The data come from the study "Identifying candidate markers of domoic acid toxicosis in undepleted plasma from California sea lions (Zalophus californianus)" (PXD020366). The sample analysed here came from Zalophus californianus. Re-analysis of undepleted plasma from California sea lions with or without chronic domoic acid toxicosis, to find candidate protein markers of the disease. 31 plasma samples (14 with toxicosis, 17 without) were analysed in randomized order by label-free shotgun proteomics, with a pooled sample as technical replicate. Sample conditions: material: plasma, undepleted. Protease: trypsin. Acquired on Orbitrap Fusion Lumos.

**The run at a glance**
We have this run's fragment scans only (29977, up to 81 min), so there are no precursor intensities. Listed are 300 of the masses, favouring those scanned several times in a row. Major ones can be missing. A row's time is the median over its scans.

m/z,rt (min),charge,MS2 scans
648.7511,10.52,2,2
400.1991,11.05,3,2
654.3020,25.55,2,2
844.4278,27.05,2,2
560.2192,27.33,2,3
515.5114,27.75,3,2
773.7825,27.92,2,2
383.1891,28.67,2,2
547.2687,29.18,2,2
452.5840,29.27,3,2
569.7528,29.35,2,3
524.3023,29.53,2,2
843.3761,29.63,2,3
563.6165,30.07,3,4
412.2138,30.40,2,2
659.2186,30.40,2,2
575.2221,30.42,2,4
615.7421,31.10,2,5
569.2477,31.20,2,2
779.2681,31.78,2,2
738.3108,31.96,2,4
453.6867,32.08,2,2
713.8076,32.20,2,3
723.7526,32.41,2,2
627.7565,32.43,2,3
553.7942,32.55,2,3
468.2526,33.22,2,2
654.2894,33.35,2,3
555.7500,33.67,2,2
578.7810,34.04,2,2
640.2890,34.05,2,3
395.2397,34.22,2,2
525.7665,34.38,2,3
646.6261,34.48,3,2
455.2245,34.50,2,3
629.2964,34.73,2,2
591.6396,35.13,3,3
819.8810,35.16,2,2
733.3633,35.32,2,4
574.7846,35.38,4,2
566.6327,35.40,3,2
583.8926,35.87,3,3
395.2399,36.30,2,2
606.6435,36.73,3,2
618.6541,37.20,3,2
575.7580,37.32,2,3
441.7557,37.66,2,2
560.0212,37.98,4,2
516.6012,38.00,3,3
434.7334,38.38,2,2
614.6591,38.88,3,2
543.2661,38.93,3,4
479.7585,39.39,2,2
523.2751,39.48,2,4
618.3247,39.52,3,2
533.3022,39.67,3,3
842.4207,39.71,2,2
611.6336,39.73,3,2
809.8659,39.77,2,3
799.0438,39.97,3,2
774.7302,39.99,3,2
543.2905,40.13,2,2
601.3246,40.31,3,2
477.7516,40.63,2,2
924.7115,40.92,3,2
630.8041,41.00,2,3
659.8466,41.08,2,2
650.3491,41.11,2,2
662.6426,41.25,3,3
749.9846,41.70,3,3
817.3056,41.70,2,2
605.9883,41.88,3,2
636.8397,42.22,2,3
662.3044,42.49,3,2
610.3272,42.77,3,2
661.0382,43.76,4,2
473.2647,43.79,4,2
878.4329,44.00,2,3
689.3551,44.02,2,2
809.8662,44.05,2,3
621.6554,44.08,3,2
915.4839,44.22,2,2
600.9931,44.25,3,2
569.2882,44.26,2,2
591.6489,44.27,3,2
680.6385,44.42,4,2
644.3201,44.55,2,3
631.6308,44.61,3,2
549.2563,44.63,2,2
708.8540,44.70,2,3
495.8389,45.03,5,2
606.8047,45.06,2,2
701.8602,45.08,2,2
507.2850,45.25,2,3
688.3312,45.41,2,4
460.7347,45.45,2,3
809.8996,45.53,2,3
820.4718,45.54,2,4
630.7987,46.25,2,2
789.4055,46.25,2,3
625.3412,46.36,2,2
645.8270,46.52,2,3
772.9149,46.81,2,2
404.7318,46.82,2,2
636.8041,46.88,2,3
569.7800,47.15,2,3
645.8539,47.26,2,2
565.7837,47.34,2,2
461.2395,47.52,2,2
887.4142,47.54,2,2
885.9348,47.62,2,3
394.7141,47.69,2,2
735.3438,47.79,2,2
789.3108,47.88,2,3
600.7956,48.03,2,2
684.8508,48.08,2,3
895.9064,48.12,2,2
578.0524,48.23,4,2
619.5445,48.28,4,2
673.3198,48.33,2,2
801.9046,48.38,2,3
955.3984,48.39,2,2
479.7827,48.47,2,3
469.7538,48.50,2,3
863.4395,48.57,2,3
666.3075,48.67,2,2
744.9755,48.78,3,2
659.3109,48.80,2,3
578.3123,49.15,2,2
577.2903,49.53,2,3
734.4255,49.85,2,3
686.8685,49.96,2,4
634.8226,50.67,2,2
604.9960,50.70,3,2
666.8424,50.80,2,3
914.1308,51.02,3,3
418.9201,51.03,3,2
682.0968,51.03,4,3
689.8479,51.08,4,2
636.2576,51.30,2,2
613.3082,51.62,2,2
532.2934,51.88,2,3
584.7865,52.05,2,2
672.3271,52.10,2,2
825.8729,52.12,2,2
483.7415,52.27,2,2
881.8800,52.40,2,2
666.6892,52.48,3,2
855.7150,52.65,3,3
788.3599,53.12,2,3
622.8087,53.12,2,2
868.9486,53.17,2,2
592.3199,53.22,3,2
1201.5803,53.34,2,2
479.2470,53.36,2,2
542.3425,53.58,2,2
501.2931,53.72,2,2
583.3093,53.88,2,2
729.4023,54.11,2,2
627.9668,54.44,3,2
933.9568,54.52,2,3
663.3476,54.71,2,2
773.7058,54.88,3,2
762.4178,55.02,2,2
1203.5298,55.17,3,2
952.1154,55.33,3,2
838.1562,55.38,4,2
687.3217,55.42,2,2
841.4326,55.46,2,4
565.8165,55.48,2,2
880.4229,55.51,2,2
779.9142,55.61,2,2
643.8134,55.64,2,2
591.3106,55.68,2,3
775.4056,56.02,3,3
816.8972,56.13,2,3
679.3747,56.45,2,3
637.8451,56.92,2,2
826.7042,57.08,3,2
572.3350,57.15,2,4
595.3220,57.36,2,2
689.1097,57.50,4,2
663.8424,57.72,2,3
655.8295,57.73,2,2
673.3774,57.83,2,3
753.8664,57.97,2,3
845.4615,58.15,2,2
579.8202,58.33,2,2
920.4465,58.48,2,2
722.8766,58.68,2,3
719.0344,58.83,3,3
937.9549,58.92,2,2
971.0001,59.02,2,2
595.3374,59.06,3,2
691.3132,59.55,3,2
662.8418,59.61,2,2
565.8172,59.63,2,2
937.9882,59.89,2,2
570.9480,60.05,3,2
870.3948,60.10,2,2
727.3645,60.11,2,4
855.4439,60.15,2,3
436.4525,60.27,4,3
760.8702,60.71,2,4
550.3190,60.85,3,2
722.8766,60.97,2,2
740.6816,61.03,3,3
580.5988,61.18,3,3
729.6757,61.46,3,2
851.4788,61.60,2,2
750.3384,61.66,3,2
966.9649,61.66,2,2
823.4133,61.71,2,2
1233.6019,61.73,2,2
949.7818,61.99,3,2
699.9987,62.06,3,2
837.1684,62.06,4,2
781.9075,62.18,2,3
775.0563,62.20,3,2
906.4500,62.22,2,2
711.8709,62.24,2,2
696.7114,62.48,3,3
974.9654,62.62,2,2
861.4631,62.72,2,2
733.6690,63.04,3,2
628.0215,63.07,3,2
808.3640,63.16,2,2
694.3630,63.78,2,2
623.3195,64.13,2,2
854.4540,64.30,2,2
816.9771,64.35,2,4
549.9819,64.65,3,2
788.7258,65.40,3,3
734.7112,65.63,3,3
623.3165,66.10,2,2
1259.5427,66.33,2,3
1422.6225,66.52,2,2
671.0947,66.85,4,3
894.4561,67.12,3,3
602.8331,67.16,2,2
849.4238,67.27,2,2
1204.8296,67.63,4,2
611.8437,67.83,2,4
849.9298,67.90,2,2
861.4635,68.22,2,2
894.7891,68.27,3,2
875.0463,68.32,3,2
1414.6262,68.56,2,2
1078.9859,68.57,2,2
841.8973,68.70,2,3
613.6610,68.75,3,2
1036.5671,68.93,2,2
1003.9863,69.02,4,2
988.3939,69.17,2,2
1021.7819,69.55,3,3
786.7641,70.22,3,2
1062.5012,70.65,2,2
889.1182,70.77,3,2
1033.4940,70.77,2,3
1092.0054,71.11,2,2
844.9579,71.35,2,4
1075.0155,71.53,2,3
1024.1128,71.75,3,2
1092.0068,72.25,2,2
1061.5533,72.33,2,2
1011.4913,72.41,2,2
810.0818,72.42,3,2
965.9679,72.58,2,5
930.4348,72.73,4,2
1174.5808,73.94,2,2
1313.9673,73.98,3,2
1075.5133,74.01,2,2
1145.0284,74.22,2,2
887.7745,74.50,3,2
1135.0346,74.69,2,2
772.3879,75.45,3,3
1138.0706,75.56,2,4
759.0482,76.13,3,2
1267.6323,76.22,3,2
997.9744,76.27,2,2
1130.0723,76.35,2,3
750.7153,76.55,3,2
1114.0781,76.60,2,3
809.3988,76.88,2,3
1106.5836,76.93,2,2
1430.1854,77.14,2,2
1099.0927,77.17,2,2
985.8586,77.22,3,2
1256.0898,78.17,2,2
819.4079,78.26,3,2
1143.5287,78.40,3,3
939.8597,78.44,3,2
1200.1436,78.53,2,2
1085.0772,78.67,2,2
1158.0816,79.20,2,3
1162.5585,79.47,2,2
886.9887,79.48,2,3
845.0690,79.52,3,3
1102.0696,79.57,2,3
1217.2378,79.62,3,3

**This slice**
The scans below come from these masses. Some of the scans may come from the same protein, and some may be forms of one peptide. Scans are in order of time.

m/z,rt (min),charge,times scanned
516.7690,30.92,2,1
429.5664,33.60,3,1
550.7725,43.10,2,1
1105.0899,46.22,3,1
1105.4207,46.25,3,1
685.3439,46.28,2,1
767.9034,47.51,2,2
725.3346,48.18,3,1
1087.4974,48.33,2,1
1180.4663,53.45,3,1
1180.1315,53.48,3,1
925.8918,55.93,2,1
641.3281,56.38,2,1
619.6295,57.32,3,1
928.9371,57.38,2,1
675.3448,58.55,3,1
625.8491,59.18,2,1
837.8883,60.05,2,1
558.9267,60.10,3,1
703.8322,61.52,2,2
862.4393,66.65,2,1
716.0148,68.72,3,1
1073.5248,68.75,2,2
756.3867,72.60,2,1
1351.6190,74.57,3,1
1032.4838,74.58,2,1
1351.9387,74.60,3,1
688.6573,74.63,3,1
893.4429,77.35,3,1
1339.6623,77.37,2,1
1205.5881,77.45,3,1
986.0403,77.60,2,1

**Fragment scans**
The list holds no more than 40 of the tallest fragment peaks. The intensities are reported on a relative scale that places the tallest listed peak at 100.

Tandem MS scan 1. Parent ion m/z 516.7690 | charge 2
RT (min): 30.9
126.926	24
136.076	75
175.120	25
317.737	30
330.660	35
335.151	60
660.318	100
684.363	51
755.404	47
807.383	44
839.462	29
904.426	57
Peaks accounted for: 660.318 is y5; 335.151 is y2; 904.426 is y7; 807.383 is y6; 330.660 is y5^2; 175.120 is y1
Best match: KPFPIDC[Carbamidomethyl]R - 95%
Source protein: Complement component C9 (C9, A0A6J2E5S3)

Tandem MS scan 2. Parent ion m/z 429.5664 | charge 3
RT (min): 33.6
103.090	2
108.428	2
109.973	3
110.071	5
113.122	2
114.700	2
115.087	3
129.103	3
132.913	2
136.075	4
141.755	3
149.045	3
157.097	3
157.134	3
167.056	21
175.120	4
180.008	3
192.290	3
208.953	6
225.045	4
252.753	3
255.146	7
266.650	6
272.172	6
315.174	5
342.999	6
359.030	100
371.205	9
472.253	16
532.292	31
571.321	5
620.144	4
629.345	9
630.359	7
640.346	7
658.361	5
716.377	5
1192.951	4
Peaks accounted for: 532.292 is y4; 472.253 is b4; 371.205 is b3; 629.345 is y5; 255.146 is y2-17; 630.359 is a6; 640.346 is b6-18; 266.650 is y4^2; 272.172 is y2; 315.174 is y5^2; 658.361 is b6; 716.377 is y6; 571.321 is b5; 175.120 is y1; 136.075 is Imm-Y
Best match: RVDTVSPPYPR - 99%
Source protein: Vitronectin (VTN, A0A6J2FMH5)

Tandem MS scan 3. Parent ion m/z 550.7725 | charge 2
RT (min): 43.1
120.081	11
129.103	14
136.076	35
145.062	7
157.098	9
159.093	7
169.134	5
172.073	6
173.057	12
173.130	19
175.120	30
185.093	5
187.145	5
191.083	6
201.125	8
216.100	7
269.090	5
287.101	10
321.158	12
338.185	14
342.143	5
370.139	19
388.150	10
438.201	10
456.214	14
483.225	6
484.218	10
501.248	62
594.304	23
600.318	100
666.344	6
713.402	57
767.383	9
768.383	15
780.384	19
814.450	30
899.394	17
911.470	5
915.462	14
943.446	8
Peaks accounted for: 600.318 is y4; 501.248 is y3; 713.402 is y5; 136.076 is Imm-Y; 175.120 is y1; 814.450 is y6; 370.139 is b4-18; 338.185 is y2; 321.158 is y2-17; 173.057 is b2; 484.218 is y3-17; 388.150 is b4; 287.101 is b3; 216.100 is int NT; 145.062 is a2; 483.225 is b5-18; 172.073 is int GN; 269.090 is b3-18; 911.470 is y7-17
Best match: DGNTLVYYR - 99%
Source protein: Complement component C9 (C9, A0A6J2E5S3)

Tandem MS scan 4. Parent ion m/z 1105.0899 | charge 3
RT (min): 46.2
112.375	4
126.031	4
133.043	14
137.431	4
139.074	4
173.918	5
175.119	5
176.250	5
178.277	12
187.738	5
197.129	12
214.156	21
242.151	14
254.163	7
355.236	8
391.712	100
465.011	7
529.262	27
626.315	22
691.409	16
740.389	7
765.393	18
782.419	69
Peaks accounted for: 391.712 is y6^2; 782.419 is y6; 529.262 is y4; 214.156 is a2; 765.393 is y6-17; 242.151 is b2; 133.043 is Imm-C(cam); 355.236 is b3; 254.163 is int PR; 175.119 is y1
Best match: QLLC[Carbamidomethyl]NGDNDC[Carbamidomethyl]GDFSDEDDC[Carbamidomethyl]EGDPRPPC[Carbamidomethyl]R - 60%
Source protein: Complement component C9 (C9, A0A6J2E5S3), if the peptide is right

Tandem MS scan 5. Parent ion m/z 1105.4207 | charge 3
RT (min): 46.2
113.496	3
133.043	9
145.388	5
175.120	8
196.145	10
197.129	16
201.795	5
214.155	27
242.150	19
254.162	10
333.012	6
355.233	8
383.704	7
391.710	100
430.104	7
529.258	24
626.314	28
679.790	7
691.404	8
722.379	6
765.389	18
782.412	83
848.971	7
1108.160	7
Peaks accounted for: 391.710 is y6^2; 782.412 is y6; 214.155 is a2; 529.258 is y4; 242.150 is b2; 765.389 is y6-17; 254.162 is int PR; 133.043 is Imm-C(cam); 175.120 is y1; 355.233 is b3; 679.790 is y11^2
Best match: QLLC[Carbamidomethyl]NGDNDC[Carbamidomethyl]GDFSDEDDC[Carbamidomethyl]EGDPRPPC[Carbamidomethyl]R with an M+1 precursor - 30%; alternatively QLLC[Carbamidomethyl]N[Deamidated]GDNDC[Carbamidomethyl]GDFSDEDDC[Carbamidomethyl]EGDPRPPC[Carbamidomethyl]R - 25%
The 1 Da shift has two readings: isotope or deamidation.
Source protein: Complement component C9 (C9, A0A6J2E5S3), if the peptide is right

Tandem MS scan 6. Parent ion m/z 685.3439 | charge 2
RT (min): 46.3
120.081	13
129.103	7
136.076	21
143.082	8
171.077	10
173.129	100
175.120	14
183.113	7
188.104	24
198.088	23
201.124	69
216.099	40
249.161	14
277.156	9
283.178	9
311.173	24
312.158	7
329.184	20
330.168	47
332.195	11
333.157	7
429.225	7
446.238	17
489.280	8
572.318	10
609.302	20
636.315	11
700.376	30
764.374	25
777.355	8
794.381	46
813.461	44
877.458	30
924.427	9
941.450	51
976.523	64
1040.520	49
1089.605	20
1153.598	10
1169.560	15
Peaks accounted for: 173.129 is a2; 201.124 is b2; 941.450 is y8; 1040.520 is y9; 330.168 is b3; 794.381 is y7; 136.076 is Imm-Y; 609.302 is y5; 446.238 is y4; 1169.560 is y10; 120.081 is Imm-F; 332.195 is y3; 924.427 is y8-17; 777.355 is y7-17; 183.113 is b2-18; 312.158 is b3-18; 333.157 is int FGQ; 129.103 is y1-18
Best match: SIEVFGQYNGQK - 99%
Source protein: Complement component C9 (C9, A0A6J2E5S3)

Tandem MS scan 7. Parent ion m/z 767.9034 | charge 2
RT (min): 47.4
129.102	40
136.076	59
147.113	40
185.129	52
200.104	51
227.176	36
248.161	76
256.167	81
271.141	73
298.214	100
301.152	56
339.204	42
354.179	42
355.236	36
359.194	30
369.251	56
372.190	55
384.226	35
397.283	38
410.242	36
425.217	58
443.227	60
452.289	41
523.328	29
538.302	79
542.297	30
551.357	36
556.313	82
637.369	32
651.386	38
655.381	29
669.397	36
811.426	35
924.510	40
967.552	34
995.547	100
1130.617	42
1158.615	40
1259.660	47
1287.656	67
Peaks accounted for: 995.547 is b9; 248.161 is y2; 1287.656 is b11; 136.076 is Imm-Y; 372.190 is int NVAS; 1259.660 is a11; 1130.617 is a10; 147.113 is y1; 129.102 is y1-18; 1158.615 is b10; 924.510 is b8; 811.426 is b7; 967.552 is a9; 359.194 is y3-18
Best match: RPWNVASLAYETK - 99%
Source protein: Complement component C9 (C9, A0A6J2E5S3)

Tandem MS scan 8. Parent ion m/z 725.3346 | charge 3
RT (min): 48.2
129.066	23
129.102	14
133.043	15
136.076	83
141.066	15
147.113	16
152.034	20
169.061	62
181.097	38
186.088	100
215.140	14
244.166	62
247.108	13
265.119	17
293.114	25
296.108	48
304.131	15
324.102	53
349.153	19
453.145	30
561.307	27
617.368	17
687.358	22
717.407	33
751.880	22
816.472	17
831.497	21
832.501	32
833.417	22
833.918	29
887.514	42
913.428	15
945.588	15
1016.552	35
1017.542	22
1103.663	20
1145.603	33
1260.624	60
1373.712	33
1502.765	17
Peaks accounted for: 186.088 is b2; 136.076 is Imm-Y; 244.166 is y2; 169.061 is b2-17; 1260.624 is y11; 324.102 is int YC[Carbamidomethyl]; 296.108 is int YC[Carbamidomethyl]-28; 887.514 is y8; 1016.552 is y9; 717.407 is y6; 1145.603 is y10; 1373.712 is y12; 453.145 is int C[Carbamidomethyl]YE; 833.918 is y14^2 isotope; 561.307 is y5; 293.114 is int YE; 833.417 is y14^2; 751.880 is y13^2; 687.358 is y12^2; 349.153 is b3; 265.119 is int YE-28; 1502.765 is y13; 816.472 is y7; 147.113 is y1; 913.428 is y15^2; 133.043 is Imm-C(cam); 129.102 is y1-18
Best match: GQYC[Carbamidomethyl]YELDEEAVRPGYPK - 99%
Source protein: Vitronectin (VTN, A0A6J2FMH5)

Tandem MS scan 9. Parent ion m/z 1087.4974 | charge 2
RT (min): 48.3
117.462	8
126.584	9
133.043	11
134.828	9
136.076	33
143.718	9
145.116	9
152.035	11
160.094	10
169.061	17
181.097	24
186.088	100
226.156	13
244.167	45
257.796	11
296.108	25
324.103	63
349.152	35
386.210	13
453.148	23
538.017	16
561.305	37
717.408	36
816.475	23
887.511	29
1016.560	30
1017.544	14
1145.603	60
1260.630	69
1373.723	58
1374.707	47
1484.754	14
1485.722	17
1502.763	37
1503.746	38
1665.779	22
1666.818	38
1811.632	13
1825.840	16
The same neutral mass as scan 8, in a different charge state and at about the same time. The peaks in common include that scan's y6, y7, y8, y9, y10, y11, y12 and y13.
Peaks accounted for: 186.088 is b2; 1260.630 is y11; 324.103 is int YC[Carbamidomethyl]; 1145.603 is y10; 1373.723 is y12; 244.167 is y2; 1502.763 is y13; 561.305 is y5; 717.408 is y6; 349.152 is b3; 136.076 is Imm-Y; 1016.560 is y9; 887.511 is y8; 296.108 is int YC[Carbamidomethyl]-28; 816.475 is y7; 453.148 is int C[Carbamidomethyl]YE; 169.061 is b2-17; 1485.722 is y13-17; 1825.840 is y15; 1484.754 is y13-18; 226.156 is y2-18; 133.043 is Imm-C(cam)
Best match: GQYC[Carbamidomethyl]YELDEEAVRPGYPK - 99%
Source protein: Vitronectin (VTN, A0A6J2FMH5)

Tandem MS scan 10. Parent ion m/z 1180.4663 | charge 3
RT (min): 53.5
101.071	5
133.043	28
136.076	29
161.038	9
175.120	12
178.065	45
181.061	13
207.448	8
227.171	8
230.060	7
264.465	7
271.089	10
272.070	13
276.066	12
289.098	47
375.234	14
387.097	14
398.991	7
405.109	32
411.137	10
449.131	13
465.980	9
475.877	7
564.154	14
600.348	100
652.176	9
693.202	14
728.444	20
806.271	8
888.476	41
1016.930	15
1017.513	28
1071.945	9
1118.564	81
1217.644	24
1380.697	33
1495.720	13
Peaks accounted for: 600.348 is y5; 1118.564 is y9; 289.098 is b2; 888.476 is y7; 1380.697 is y11; 405.109 is int C[Carbamidomethyl]DE; 136.076 is Imm-Y; 133.043 is a1; 1017.513 is y8; 1217.644 is y10; 728.444 is y6; 693.202 is b5; 375.234 is y3; 564.154 is b4; 387.097 is int C[Carbamidomethyl]DE-18; 1495.720 is y12; 272.070 is b2-17; 449.131 is b3; 276.066 is int C[Carbamidomethyl]D; 175.120 is y1; 271.089 is b2-18; 411.137 is int C[Carbamidomethyl]SY; 1071.945 is y17-17^2; 806.271 is b6; 101.071 is Imm-Q
Best match: C[Carbamidomethyl]QC[Carbamidomethyl]DELC[Carbamidomethyl]SYYQSC[Carbamidomethyl]C[Carbamidomethyl]EDYVTEC[Carbamidomethyl]KPQVTR with an M+1 precursor - 99%
Source protein: Vitronectin (VTN, A0A6J2FMH5)

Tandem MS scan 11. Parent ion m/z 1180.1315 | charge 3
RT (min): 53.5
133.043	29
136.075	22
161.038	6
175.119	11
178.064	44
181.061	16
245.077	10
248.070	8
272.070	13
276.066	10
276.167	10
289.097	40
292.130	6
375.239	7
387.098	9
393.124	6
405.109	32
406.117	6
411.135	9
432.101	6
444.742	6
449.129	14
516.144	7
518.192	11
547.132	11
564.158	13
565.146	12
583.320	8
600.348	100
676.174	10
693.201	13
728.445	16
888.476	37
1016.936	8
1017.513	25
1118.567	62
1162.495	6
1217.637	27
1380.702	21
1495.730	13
Peaks accounted for: 600.348 is y5; 1118.567 is y9; 289.097 is b2; 888.476 is y7; 405.109 is int C[Carbamidomethyl]DE; 133.043 is a1; 1217.637 is y10; 1017.513 is y8; 136.075 is Imm-Y; 1380.702 is y11; 728.445 is y6; 449.129 is b3; 272.070 is b2-17; 1495.730 is y12; 693.201 is b5; 564.158 is b4; 518.192 is int C[Carbamidomethyl]DEL; 547.132 is b4-17; 175.119 is y1; 276.167 is y2; 245.077 is int DE; 676.174 is b5-17; 276.066 is int C[Carbamidomethyl]D; 387.098 is int C[Carbamidomethyl]DE-18; 411.135 is int C[Carbamidomethyl]SY; 248.070 is int C[Carbamidomethyl]S; 583.320 is y5-17; 375.239 is y3; 393.124 is int C[Carbamidomethyl]SY-18; 444.742 is y7^2; 292.130 is int YQ; 432.101 is b3-17
Best match: C[Carbamidomethyl]QC[Carbamidomethyl]DELC[Carbamidomethyl]SYYQSC[Carbamidomethyl]C[Carbamidomethyl]EDYVTEC[Carbamidomethyl]KPQVTR - 99%
Source protein: Vitronectin (VTN, A0A6J2FMH5)

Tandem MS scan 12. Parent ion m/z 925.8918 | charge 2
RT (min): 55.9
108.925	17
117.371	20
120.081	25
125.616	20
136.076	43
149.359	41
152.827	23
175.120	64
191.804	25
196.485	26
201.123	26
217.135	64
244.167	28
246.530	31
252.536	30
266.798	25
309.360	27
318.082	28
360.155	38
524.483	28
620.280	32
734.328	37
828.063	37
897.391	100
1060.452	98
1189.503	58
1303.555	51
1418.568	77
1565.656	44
Peaks accounted for: 897.391 is y7; 1060.452 is y8; 1418.568 is y11; 175.120 is y1; 1189.503 is y9; 1303.555 is y10; 1565.656 is y12; 136.076 is Imm-Y; 360.155 is int PFD; 734.328 is y6; 620.280 is y5; 120.081 is Imm-F
Best match: STPFDNEYYNGLC[Carbamidomethyl]DR - 90%
Source protein: Complement component C9 (C9, A0A6J2E5S3)

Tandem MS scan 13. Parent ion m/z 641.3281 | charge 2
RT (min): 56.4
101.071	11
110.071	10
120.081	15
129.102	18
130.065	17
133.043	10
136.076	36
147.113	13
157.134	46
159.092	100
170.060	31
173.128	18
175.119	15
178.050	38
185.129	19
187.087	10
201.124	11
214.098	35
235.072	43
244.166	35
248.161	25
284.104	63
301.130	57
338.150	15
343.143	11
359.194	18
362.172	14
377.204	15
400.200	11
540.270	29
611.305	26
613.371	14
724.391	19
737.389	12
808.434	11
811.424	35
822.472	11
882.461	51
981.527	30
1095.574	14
Peaks accounted for: 159.092 is Imm-W; 284.104 is b2-17; 301.130 is b2; 882.461 is y8; 157.134 is int LA-28; 136.076 is Imm-Y; 811.424 is y7; 981.527 is y9; 540.270 is y4; 611.305 is y5; 248.161 is y2; 185.129 is int LA; 724.391 is y6; 129.102 is y1-18; 359.194 is y3-18; 173.128 is int SL-28; 377.204 is y3; 1095.574 is y10; 147.113 is y1; 201.124 is int SL; 400.200 is b3
Best match: WNVASLAYETK - 99%
Source protein: Complement component C9 (C9, A0A6J2E5S3)

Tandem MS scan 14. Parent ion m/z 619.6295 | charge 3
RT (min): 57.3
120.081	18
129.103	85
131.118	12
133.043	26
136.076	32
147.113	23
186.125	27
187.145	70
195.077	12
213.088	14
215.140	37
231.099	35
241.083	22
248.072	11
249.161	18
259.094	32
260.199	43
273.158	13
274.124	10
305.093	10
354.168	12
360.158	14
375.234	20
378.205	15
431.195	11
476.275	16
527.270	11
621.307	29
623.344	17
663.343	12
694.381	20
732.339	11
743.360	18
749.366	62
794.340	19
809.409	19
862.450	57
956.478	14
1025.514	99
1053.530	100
Peaks accounted for: 1053.530 is y9; 129.103 is y1-18; 260.199 is y2; 231.099 is a2; 259.094 is b2; 133.043 is Imm-C(cam); 147.113 is y1; 241.083 is b2-18; 694.381 is y6; 809.409 is y7; 120.081 is Imm-F; 743.360 is y13^2; 623.344 is y5; 476.275 is y4; 956.478 is y8; 360.158 is int PFD; 273.158 is int SGK; 354.168 is b3-18; 663.343 is y12^2; 527.270 is y9^2; 431.195 is int PFDA; 305.093 is int C[Carbamidomethyl]SG
Best match: EELC[Carbamidomethyl]SGKPFDAFTDLK - 99%
Source protein: Vitronectin (VTN, A0A6J2FMH5)

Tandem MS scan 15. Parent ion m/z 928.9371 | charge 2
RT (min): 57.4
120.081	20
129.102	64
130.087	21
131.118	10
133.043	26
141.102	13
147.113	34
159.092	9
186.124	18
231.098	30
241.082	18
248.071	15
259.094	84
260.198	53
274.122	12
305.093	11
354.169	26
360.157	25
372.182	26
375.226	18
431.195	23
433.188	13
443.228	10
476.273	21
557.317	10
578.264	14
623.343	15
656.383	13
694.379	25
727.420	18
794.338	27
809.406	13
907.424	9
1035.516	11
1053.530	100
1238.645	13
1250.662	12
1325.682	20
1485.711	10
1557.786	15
Same neutral mass as scan 14, at another charge and at about the same time. Shared peaks include scan 14's b2, y1, y2, y4, y5, y6, y7 and y9.
Peaks accounted for: 1053.530 is y9; 259.094 is b2; 129.102 is y1-18; 260.198 is y2; 147.113 is y1; 231.098 is a2; 133.043 is Imm-C(cam); 372.182 is b3; 354.169 is b3-18; 694.379 is y6; 360.157 is int PFD; 431.195 is int PFDA; 476.273 is y4; 130.087 is y1-17; 1325.682 is y12; 120.081 is Imm-F; 241.082 is b2-18; 375.226 is y3; 186.124 is int GK; 248.071 is int C[Carbamidomethyl]S; 623.343 is y5; 578.264 is int PFDAF; 433.188 is int C[Carbamidomethyl]SGK; 1238.645 is y11; 809.406 is y7; 274.122 is int LC[Carbamidomethyl]; 305.093 is int C[Carbamidomethyl]SG; 1035.516 is y9-18; 1485.711 is y13
Best match: EELC[Carbamidomethyl]SGKPFDAFTDLK - 99%
Source protein: Vitronectin (VTN, A0A6J2FMH5)

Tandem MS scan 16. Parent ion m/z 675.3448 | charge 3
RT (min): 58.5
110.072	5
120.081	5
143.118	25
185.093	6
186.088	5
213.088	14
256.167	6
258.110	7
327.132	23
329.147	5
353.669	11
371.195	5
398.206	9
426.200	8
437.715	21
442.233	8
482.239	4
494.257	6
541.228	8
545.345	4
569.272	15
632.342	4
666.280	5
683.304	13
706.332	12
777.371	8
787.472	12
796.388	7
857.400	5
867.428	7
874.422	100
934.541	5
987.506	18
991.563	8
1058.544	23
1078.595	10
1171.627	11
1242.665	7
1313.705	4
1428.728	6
Peaks accounted for: 874.422 is y8; 143.118 is a2; 1058.544 is y10; 327.132 is int PDN; 437.715 is y8^2; 987.506 is y9; 569.272 is y5; 213.088 is int PD; 706.332 is y6; 353.669 is y6^2; 1171.627 is y11; 777.371 is y7; 426.200 is int PDNV; 541.228 is int PDNVD; 258.110 is int DAA; 1242.665 is y12; 256.167 is int AAL; 185.093 is int PD-28; 494.257 is y9^2; 1428.728 is y14; 371.195 is int DAAL; 110.072 is Imm-H; 329.147 is int DNV; 857.400 is y8-17; 482.239 is y4; 1313.705 is y13
Best match: GIPDNVDAALALPAHSYSGR - 99%
Source protein: Vitronectin (VTN, A0A6J2FMH5)

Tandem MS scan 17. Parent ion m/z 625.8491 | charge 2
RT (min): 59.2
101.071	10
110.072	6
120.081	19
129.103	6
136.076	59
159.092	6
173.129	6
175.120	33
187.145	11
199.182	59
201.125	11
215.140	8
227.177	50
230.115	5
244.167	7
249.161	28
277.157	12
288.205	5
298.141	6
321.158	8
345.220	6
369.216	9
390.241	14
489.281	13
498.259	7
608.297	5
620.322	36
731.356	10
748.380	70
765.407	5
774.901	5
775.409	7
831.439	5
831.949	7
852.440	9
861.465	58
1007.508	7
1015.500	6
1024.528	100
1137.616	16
Peaks accounted for: 1024.528 is y8; 748.380 is y6; 136.076 is Imm-Y; 199.182 is a2; 861.465 is y7; 227.177 is b2; 620.322 is y5; 175.120 is y1; 249.161 is int LY-28; 1137.616 is y9; 390.241 is b3; 277.157 is int LY; 101.071 is Imm-Q; 731.356 is y6-17; 1007.508 is y8-17; 288.205 is y2
Best match: ILYLQM[Oxidation]NALR - 99%

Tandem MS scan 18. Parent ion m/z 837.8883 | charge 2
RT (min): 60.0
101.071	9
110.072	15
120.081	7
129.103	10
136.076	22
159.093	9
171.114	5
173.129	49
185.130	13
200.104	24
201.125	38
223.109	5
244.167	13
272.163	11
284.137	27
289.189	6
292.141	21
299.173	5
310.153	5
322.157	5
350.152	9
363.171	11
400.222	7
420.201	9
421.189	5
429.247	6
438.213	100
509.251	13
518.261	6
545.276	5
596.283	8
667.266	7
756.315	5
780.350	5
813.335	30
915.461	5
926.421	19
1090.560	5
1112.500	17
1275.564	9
Peaks accounted for: 438.213 is y4; 173.129 is a2; 201.125 is b2; 813.335 is y8; 284.137 is y2; 200.104 is int AQ; 136.076 is Imm-Y; 292.141 is int PGH; 926.421 is y9; 1112.500 is y10; 110.072 is Imm-H; 185.130 is int IA; 509.251 is y5; 244.167 is a3; 363.171 is int AQY; 272.163 is b3; 1275.564 is y11; 101.071 is Imm-Q; 420.201 is y4-18; 159.093 is Imm-W; 350.152 is int YW; 596.283 is y6; 400.222 is b4; 545.276 is b5-18; 322.157 is int YW-28; 421.189 is y4-17; 756.315 is y7; 171.114 is int LG
Best match: SIAQYWLGC[Carbamidomethyl]SAPGHQ - 99%
Source protein: Vitronectin (VTN, A0A6J2FMH5)

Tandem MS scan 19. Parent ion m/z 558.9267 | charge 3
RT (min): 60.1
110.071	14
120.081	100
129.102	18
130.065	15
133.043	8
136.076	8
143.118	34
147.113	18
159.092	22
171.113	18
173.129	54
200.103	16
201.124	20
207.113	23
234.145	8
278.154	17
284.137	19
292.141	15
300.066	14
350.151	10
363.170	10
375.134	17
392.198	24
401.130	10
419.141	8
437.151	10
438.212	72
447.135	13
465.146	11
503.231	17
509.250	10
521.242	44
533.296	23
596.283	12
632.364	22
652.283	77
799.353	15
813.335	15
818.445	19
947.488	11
Same neutral mass as scan 18, in a different charge state and at about the same time. The peaks in common include scan 18's b2, y2, y4, y5, y6 and y8.
Peaks accounted for: 438.212 is y4; 173.129 is a2; 159.092 is Imm-W; 201.124 is b2; 284.137 is y2; 292.141 is int PGH; 813.335 is y8; 110.071 is Imm-H; 596.283 is y6; 509.250 is y5; 363.170 is int AQY; 133.043 is Imm-C(cam); 136.076 is Imm-Y
Best match: SIAQYWLGC[Carbamidomethyl]SAPGHQ - 90%
Source protein: Vitronectin (VTN, A0A6J2FMH5)

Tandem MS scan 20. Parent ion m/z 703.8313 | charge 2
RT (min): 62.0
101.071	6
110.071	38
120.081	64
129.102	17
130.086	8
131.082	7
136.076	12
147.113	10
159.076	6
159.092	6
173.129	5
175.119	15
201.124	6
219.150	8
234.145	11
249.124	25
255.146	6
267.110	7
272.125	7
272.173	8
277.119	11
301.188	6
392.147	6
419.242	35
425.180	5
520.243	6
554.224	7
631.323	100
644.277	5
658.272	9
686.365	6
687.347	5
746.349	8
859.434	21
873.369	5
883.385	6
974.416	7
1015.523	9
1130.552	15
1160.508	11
Peaks accounted for: 631.323 is y5; 120.081 is Imm-F; 419.242 is y3; 249.124 is a2; 859.434 is y7; 1130.552 is y10; 175.119 is y1; 277.119 is b2; 1015.523 is y9; 746.349 is y6; 272.173 is y2; 272.125 is int DGV; 392.147 is b3; 255.146 is y2-17
Best match: FEDGVLDPDFPR - 99%
Source protein: Vitronectin (VTN, A0A6J2FMH5)

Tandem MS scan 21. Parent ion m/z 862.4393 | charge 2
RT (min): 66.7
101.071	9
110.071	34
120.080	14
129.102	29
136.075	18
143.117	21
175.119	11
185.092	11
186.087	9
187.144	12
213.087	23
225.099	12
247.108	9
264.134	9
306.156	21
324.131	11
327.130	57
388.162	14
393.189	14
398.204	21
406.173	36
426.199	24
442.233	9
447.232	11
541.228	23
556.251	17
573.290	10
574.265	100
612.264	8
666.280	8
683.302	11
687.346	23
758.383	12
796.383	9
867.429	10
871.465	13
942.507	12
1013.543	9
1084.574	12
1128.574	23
Compared with scan 16, this peptide measures about 300.15 Da lighter. Shifted by that mass: scan 16's y6 to 406.173 (y3 here), y8 to 574.265 (y5 here), y9 to 687.346 (y6 here), y10 to 758.383 (y7 here), y11 to 871.465 (y8 here).
Peaks accounted for: 574.265 is y5; 327.130 is int PDN; 406.173 is y3; 110.071 is Imm-H; 426.199 is int PDNV; 1128.574 is y11; 213.087 is int PD; 541.228 is int PDNVD; 687.346 is y6; 306.156 is int PAH; 143.117 is a2; 136.075 is Imm-Y; 556.251 is y5-18; 388.162 is y3-18; 393.189 is int PAHS; 871.465 is y8; 758.383 is y7; 942.507 is y9; 225.099 is int HS; 185.092 is int PD-28; 1013.543 is y10; 612.264 is int PDNVDA
Best match: GIPDNVDAALALPAHSY - 99%
Source protein: Vitronectin (VTN, A0A6J2FMH5)

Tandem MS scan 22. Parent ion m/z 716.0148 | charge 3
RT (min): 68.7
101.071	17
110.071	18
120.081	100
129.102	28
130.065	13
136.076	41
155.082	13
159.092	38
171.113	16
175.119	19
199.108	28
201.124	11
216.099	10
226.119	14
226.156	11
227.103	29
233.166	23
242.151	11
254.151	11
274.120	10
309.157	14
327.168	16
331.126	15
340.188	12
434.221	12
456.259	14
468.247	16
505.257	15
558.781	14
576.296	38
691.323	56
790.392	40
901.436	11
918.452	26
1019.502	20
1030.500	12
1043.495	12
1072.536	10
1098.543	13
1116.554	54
Peaks accounted for: 120.081 is Imm-F; 691.323 is y7; 1116.554 is y11; 790.392 is y8; 159.092 is Imm-W; 576.296 is y6; 199.108 is int PT; 918.452 is y9; 233.166 is a2; 1019.502 is y10; 175.119 is y1; 101.071 is Imm-Q; 327.168 is int PTQ; 171.113 is int PT-28; 331.126 is int SQD; 505.257 is y5; 558.781 is y11^2; 309.157 is int PTQ-18; 1098.543 is y11-18; 155.082 is int PG; 1030.500 is b9; 434.221 is y4; 201.124 is int IS; 254.151 is int PGV; 216.099 is int SQ
Best match: FISQDWPGVPTQVDAAMAGR - 90%
Source protein: Vitronectin (VTN, A0A6J2FMH5)

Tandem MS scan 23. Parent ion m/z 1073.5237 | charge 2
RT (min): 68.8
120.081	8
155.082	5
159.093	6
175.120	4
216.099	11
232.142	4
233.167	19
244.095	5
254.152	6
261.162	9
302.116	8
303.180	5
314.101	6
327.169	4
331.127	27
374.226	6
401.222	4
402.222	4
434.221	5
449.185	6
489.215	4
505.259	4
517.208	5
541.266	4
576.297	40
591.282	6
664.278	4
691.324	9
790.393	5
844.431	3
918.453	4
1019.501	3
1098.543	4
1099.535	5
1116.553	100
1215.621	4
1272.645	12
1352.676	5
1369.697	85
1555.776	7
Same neutral mass as scan 22, at another charge and at about the same time. Shared peaks include that scan's y4, y5, y6, y7, y8, y9, y10 and y11.
Peaks accounted for: 1116.553 is y11; 1369.697 is y14; 576.297 is y6; 331.127 is int SQD; 233.167 is a2; 1272.645 is y13; 216.099 is int SQ; 261.162 is b2; 691.324 is y7; 120.081 is Imm-F; 302.116 is int DW; 1555.776 is y15; 254.152 is int PGV; 591.282 is b5; 159.093 is Imm-W; 790.393 is y8; 155.082 is int PG; 1099.535 is y11-17; 1352.676 is y14-17; 303.180 is y3; 434.221 is y4; 244.095 is int QD; 517.208 is int SQDW; 327.169 is int PTQ; 505.259 is y5; 1098.543 is y11-18; 232.142 is y2; 1215.621 is y12; 541.266 is int PTQVD; 175.120 is y1; 918.453 is y9; 1019.501 is y10
Best match: FISQDWPGVPTQVDAAMAGR - 99%
Source protein: Vitronectin (VTN, A0A6J2FMH5)

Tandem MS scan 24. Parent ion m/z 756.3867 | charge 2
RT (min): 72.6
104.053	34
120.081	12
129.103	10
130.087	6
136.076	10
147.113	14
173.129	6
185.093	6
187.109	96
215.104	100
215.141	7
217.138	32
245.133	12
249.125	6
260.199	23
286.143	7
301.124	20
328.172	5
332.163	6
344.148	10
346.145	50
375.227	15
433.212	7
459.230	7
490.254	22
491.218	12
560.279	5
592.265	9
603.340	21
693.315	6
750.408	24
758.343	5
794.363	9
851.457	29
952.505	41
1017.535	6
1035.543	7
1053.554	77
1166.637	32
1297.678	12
Peaks accounted for: 215.104 is b2; 187.109 is a2; 1053.554 is y9; 346.145 is b3; 952.505 is y8; 104.053 is Imm-M; 217.138 is int ML-28; 1166.637 is y10; 851.457 is y7; 750.408 is y6; 260.199 is y2; 490.254 is y4; 603.340 is y5; 375.227 is y3; 147.113 is y1; 120.081 is Imm-F; 491.218 is int FLDD; 1297.678 is y11; 245.133 is int ML; 129.103 is y1-18; 344.148 is int LDD; 215.141 is int LT; 459.230 is b4; 1035.543 is y9-18; 249.125 is int TF; 130.087 is y1-17; 560.279 is b5
Best match: DVMLTTTFLDDIK - 99%
Source protein: Complement component C9 (C9, A0A6J2E5S3)

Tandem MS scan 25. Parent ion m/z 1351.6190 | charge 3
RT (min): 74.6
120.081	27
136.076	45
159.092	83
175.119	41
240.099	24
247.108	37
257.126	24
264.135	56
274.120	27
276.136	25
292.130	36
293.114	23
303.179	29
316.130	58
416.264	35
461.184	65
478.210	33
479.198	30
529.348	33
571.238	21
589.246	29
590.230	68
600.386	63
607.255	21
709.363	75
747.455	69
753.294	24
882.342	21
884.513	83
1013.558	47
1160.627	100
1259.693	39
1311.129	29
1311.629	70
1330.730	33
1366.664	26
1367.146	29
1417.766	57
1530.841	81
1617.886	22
Peaks accounted for: 1160.627 is y9; 159.092 is Imm-W; 884.513 is y7; 1530.841 is y13; 1311.629 is y23^2 isotope; 747.455 is y6; 590.230 is b4-17; 461.184 is b3-17; 600.386 is y5; 316.130 is int WE; 1417.766 is y12; 264.135 is a2; 1013.558 is y8; 136.076 is Imm-Y; 175.119 is y1; 1259.693 is y10; 292.130 is b2; 416.264 is y3; 1330.730 is y11; 478.210 is b3; 529.348 is y4; 479.198 is int YWE; 303.179 is y2; 1311.129 is y23^2; 589.246 is b4-18; 120.081 is Imm-F; 274.120 is b2-18; 276.136 is int FQ; 753.294 is b5-17; 257.126 is int QQ; 293.114 is int EY; 1617.886 is y14; 571.238 is int PSQEE; 607.255 is b4; 882.342 is b6-17
Best match: QYWEYEFQQQPSQEEC[Carbamidomethyl]EGSSLSAVFEHFALLQR with an M+2 precursor - 95%
Source protein: Vitronectin (VTN, A0A6J2FMH5)

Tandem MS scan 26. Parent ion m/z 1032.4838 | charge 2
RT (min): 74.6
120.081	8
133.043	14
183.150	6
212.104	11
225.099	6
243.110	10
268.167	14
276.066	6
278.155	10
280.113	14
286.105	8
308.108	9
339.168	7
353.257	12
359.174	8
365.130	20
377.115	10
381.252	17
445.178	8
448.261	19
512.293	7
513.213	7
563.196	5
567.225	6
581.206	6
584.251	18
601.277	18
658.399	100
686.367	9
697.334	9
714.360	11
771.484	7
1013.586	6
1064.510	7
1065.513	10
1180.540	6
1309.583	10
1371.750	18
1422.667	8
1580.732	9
Peaks accounted for: 243.110 is b2; 1422.667 is b12-17; 1064.510 is y8; 339.168 is b3-17; 225.099 is b2-18
Best match: QNLESAIEDYLYEYSAR - 60%
Source protein: Complement component C9 (C9, A0A6J2E5S3), if the peptide is right

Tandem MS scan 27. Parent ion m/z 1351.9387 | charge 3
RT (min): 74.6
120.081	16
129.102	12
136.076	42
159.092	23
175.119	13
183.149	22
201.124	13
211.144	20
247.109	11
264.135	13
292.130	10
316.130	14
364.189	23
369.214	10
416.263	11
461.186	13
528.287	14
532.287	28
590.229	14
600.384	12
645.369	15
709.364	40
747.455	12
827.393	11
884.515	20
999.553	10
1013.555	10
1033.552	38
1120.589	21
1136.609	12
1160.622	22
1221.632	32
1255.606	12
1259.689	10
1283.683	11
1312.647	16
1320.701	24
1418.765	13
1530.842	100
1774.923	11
Peaks accounted for: 1530.842 is y13; 136.076 is Imm-Y; 159.092 is Imm-W; 1160.622 is y9; 884.515 is y7; 120.081 is Imm-F; 316.130 is int WE; 590.229 is b4-17; 201.124 is int SL; 264.135 is a2; 175.119 is y1; 461.186 is b3-17; 600.384 is y5; 747.455 is y6; 416.263 is y3; 292.130 is b2; 1259.689 is y10; 1013.555 is y8
Best match: QYWEYEFQQ[Deamidated]QPSQEEC[Carbamidomethyl]EGSSLSAVFEHFALLQR with an M+2 precursor - 20%; alternatively QYWEYEFQ[Deamidated]QQPSQEEC[Carbamidomethyl]EGSSLSAVFEHFALLQR with an M+2 precursor - 20%; alternatively QYWEYEFQQQPSQ[Deamidated]EEC[Carbamidomethyl]EGSSLSAVFEHFALLQR with an M+2 precursor - 20%; alternatively QYWEYEFQQQ[Deamidated]PSQEEC[Carbamidomethyl]EGSSLSAVFEHFALLQR with an M+2 precursor - 20%
Source protein: Vitronectin (VTN, A0A6J2FMH5), if the peptide is right

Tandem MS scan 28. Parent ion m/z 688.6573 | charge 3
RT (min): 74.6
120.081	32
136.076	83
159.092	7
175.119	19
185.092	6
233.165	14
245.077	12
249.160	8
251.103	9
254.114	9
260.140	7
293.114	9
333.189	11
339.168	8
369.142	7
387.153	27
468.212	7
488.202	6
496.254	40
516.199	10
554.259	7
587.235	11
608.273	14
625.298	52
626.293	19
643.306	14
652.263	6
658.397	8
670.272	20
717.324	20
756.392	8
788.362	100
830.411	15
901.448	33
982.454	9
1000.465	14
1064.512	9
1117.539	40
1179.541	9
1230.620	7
Peaks accounted for: 788.362 is y6; 136.076 is Imm-Y; 625.298 is y5; 496.254 is y4; 901.448 is y7; 175.119 is y1; 643.306 is b6; 1000.465 is b9; 608.273 is y5-17; 245.077 is int ED; 333.189 is y3; 982.454 is b9-18; 293.114 is int YE; 251.103 is int YS; 1179.541 is y9; 1064.512 is y8; 339.168 is b3-17; 756.392 is b7; 468.212 is b4-17; 554.259 is b5-18
Best match: QNLESAIEDYLYEYSAR - 99%
Source protein: Complement component C9 (C9, A0A6J2E5S3)

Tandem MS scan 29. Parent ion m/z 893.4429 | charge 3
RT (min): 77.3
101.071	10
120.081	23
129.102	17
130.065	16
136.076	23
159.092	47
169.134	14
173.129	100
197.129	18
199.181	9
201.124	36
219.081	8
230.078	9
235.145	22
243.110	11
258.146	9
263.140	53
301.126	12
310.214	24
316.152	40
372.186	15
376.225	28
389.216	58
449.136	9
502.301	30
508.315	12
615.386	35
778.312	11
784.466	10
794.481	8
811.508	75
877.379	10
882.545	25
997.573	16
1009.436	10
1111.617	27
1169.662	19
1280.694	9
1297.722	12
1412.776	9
Peaks accounted for: 173.129 is a2; 811.508 is y7; 389.216 is y3; 159.092 is Imm-W; 316.152 is b3; 201.124 is b2; 615.386 is y5; 502.301 is y4; 1111.617 is y10; 882.545 is y8; 310.214 is int PVL; 120.081 is Imm-F; 197.129 is int PV; 129.102 is y1-18; 997.573 is y9; 372.186 is y3-17; 169.134 is int PV-28; 778.312 is b7-18; 243.110 is int NQ; 101.071 is Imm-Q; 877.379 is b8-18; 1009.436 is b9; 258.146 is y2-17; 1412.776 is y13; 449.136 is int DMSD; 230.078 is int ND; 219.081 is int MS; 794.481 is y7-17
Best match: TVDMSDFVNWATSLNDAPVLINQK - 90%
Source protein: Complement component C9 (C9, A0A6J2E5S3)
Probable co-eluting peptide: VYLIQGTQVYIFLTK (2+, m/z 893.51): 263.140 is b2; 376.225 is b3; 508.315 is y4; 784.466 is y6; 1169.662 is y10; 1297.722 is y11

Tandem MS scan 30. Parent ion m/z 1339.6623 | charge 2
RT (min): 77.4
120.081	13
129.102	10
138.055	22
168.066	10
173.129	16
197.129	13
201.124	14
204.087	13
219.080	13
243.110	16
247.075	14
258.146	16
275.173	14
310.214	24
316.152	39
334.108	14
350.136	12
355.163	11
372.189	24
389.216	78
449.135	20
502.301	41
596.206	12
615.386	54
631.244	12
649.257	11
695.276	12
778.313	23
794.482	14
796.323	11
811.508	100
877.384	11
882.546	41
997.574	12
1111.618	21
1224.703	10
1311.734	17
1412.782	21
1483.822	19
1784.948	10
The same neutral mass as scan 29, at another charge and at about the same time. The peaks in common include scan 29's y3, y4, y5, y7, y8, y9, y10 and y13.
Peaks accounted for: 811.508 is y7; 389.216 is y3; 615.386 is y5; 882.546 is y8; 502.301 is y4; 316.152 is b3; 372.189 is y3-17; 310.214 is int PVL; 778.313 is b7-18; 1412.782 is y13; 1111.618 is y10; 449.135 is int DMSD; 1483.822 is y14; 1311.734 is y12; 243.110 is int NQ; 173.129 is a2; 258.146 is y2-17; 201.124 is b2; 247.075 is int DM; 794.482 is y7-17; 275.173 is y2; 334.108 is int DMS; 197.129 is int PV; 120.081 is Imm-F; 219.080 is int MS; 997.574 is y9; 631.244 is b6-18; 350.136 is int SDF; 796.323 is b7; 649.257 is b6; 877.384 is b8-18; 1224.703 is y11; 129.102 is y1-18
Best match: TVDMSDFVNWATSLNDAPVLINQK - 99%
Source protein: Complement component C9 (C9, A0A6J2E5S3)

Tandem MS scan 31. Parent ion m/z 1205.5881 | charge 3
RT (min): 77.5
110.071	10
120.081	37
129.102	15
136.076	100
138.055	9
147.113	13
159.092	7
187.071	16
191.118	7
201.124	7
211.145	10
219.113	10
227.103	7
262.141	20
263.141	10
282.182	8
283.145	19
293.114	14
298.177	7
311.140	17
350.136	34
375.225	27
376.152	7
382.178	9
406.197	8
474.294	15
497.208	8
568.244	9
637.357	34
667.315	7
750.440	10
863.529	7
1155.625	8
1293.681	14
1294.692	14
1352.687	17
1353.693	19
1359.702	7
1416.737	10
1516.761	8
Peaks accounted for: 136.076 is Imm-Y; 120.081 is Imm-F; 637.357 is y5; 350.136 is b3; 375.225 is y3; 262.141 is y2; 283.145 is int YF-28; 311.140 is int YF; 187.071 is b2; 474.294 is y4; 129.102 is y1-18; 293.114 is int EY; 147.113 is y1; 219.113 is int FA; 263.141 is int YV; 1416.737 is y12; 110.071 is Imm-H; 750.440 is y6; 382.178 is int YFA; 568.244 is b5; 1155.625 is y9; 406.197 is int YEL; 497.208 is b4; 863.529 is y7; 201.124 is int SL; 1359.702 is y11; 191.118 is int FA-28
Best match: GEYFAFLETYGTHYSSSGSLGGFYELIYVLDK with an M+1 precursor - 90%
Source protein: Complement component C9 (C9, A0A6J2E5S3)

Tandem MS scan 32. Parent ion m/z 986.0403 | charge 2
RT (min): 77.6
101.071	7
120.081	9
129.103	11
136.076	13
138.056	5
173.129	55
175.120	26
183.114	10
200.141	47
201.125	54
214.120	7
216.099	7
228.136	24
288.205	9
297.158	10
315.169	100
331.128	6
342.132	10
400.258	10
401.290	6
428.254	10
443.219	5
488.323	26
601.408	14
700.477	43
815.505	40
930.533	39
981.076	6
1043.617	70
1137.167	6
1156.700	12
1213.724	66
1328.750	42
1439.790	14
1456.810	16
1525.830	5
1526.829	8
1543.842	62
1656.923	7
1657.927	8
Peaks accounted for: 315.169 is b3; 1043.617 is y9; 1213.724 is y11; 1543.842 is y14; 173.129 is a2; 201.125 is b2; 200.141 is int NI-28; 700.477 is y6; 1328.750 is y12; 815.505 is y7; 930.533 is y8; 175.120 is y1; 488.323 is y4; 228.136 is int NI; 1456.810 is y13; 1439.790 is y13-17; 601.408 is y5; 1156.700 is y10; 400.258 is a4; 297.158 is b3-18; 428.254 is b4; 183.114 is b2-18; 288.205 is y2; 1526.829 is y14-17; 1657.927 is y15 isotope; 214.120 is int VN; 101.071 is Imm-Q; 216.099 is int SQ; 1656.923 is y15; 401.290 is y3; 331.128 is int SQD; 1525.830 is y14-18; 443.219 is int IDDV
Best match: TVNISQDGIIDDVISLIR - 99%
Source protein: Complement component C9 (C9, A0A6J2E5S3)

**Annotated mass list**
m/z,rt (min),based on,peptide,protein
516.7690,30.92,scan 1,KPFPIDC[Carbamidomethyl]R,Complement component C9 (A0A6J2E5S3)
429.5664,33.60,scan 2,RVDTVSPPYPR,VTN
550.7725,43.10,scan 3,DGNTLVYYR,Complement component C9 (A0A6J2E5S3)
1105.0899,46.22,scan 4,QLLC[Carbamidomethyl]NGDNDC[Carbamidomethyl]GDFSDEDDC[Carbamidomethyl]EGDPRPPC[Carbamidomethyl]R (uncertain),"Complement component C9 (A0A6J2E5S3), if the peptide is right"
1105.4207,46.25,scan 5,QLLC[Carbamidomethyl]NGDNDC[Carbamidomethyl]GDFSDEDDC[Carbamidomethyl]EGDPRPPC[Carbamidomethyl]R with an M+1 precursor (only a guess),"Complement component C9 (A0A6J2E5S3), if the peptide is right"
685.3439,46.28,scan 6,SIEVFGQYNGQK,Complement component C9 (A0A6J2E5S3)
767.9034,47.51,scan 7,RPWNVASLAYETK,Complement component C9 (A0A6J2E5S3)
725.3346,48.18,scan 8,GQYC[Carbamidomethyl]YELDEEAVRPGYPK,VTN
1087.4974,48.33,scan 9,GQYC[Carbamidomethyl]YELDEEAVRPGYPK,VTN
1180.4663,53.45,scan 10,C[Carbamidomethyl]QC[Carbamidomethyl]DELC[Carbamidomethyl]SYYQSC[Carbamidomethyl]C[Carbamidomethyl]EDYVTEC[Carbamidomethyl]KPQVTR with an M+1 precursor,VTN
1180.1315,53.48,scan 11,C[Carbamidomethyl]QC[Carbamidomethyl]DELC[Carbamidomethyl]SYYQSC[Carbamidomethyl]C[Carbamidomethyl]EDYVTEC[Carbamidomethyl]KPQVTR,VTN
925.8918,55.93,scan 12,STPFDNEYYNGLC[Carbamidomethyl]DR,Complement component C9 (A0A6J2E5S3)
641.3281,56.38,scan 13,WNVASLAYETK,Complement component C9 (A0A6J2E5S3)
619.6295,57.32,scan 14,EELC[Carbamidomethyl]SGKPFDAFTDLK,VTN
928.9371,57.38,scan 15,EELC[Carbamidomethyl]SGKPFDAFTDLK,VTN
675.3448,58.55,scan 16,GIPDNVDAALALPAHSYSGR,VTN
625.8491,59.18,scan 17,ILYLQM[Oxidation]NALR,-
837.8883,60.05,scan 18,SIAQYWLGC[Carbamidomethyl]SAPGHQ,VTN
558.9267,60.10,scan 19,SIAQYWLGC[Carbamidomethyl]SAPGHQ,VTN
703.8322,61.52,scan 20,FEDGVLDPDFPR,VTN
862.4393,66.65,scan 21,GIPDNVDAALALPAHSY,VTN
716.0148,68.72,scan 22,FISQDWPGVPTQVDAAMAGR,VTN
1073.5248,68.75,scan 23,FISQDWPGVPTQVDAAMAGR,VTN
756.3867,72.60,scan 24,DVMLTTTFLDDIK,Complement component C9 (A0A6J2E5S3)
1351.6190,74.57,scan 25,QYWEYEFQQQPSQEEC[Carbamidomethyl]EGSSLSAVFEHFALLQR with an M+2 precursor,VTN
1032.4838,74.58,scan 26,QNLESAIEDYLYEYSAR (uncertain),"Complement component C9 (A0A6J2E5S3), if the peptide is right"
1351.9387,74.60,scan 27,QYWEYEFQQ[Deamidated]QPSQEEC[Carbamidomethyl]EGSSLSAVFEHFALLQR with an M+2 precursor (only a guess),"VTN, if the peptide is right"
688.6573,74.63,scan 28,QNLESAIEDYLYEYSAR,Complement component C9 (A0A6J2E5S3)
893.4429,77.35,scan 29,TVDMSDFVNWATSLNDAPVLINQK,Complement component C9 (A0A6J2E5S3)
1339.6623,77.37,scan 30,TVDMSDFVNWATSLNDAPVLINQK,Complement component C9 (A0A6J2E5S3)
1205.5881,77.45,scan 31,GEYFAFLETYGTHYSSSGSLGGFYELIYVLDK with an M+1 precursor,Complement component C9 (A0A6J2E5S3)
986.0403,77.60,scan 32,TVNISQDGIIDDVISLIR,Complement component C9 (A0A6J2E5S3)

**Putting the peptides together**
- Scans 1, 3, 6, 7, 12, 13, 24, 28, 29, 30, 31 and 32: 11 peptides of Complement component C9 (C9, A0A6J2E5S3). These scans cover residues 53-60, 82-93, 185-199, 202-223, 324-336, 345-376, 424-441, 461-484 and 504-520 of its 558 residues. Scans 4, 5 and 26 may belong here too.
- Scans 2, 8, 9, 10, 11, 14, 15, 16, 18, 19, 20, 21, 22, 23 and 25: 10 peptides of Vitronectin (VTN, A0A6J2FMH5). These scans cover residues 38-64, 145-160, 169-186, 222-233, 241-260, 270-302, 326-345 and 445-470 of its 470 residues. Scan 27 may belong here too.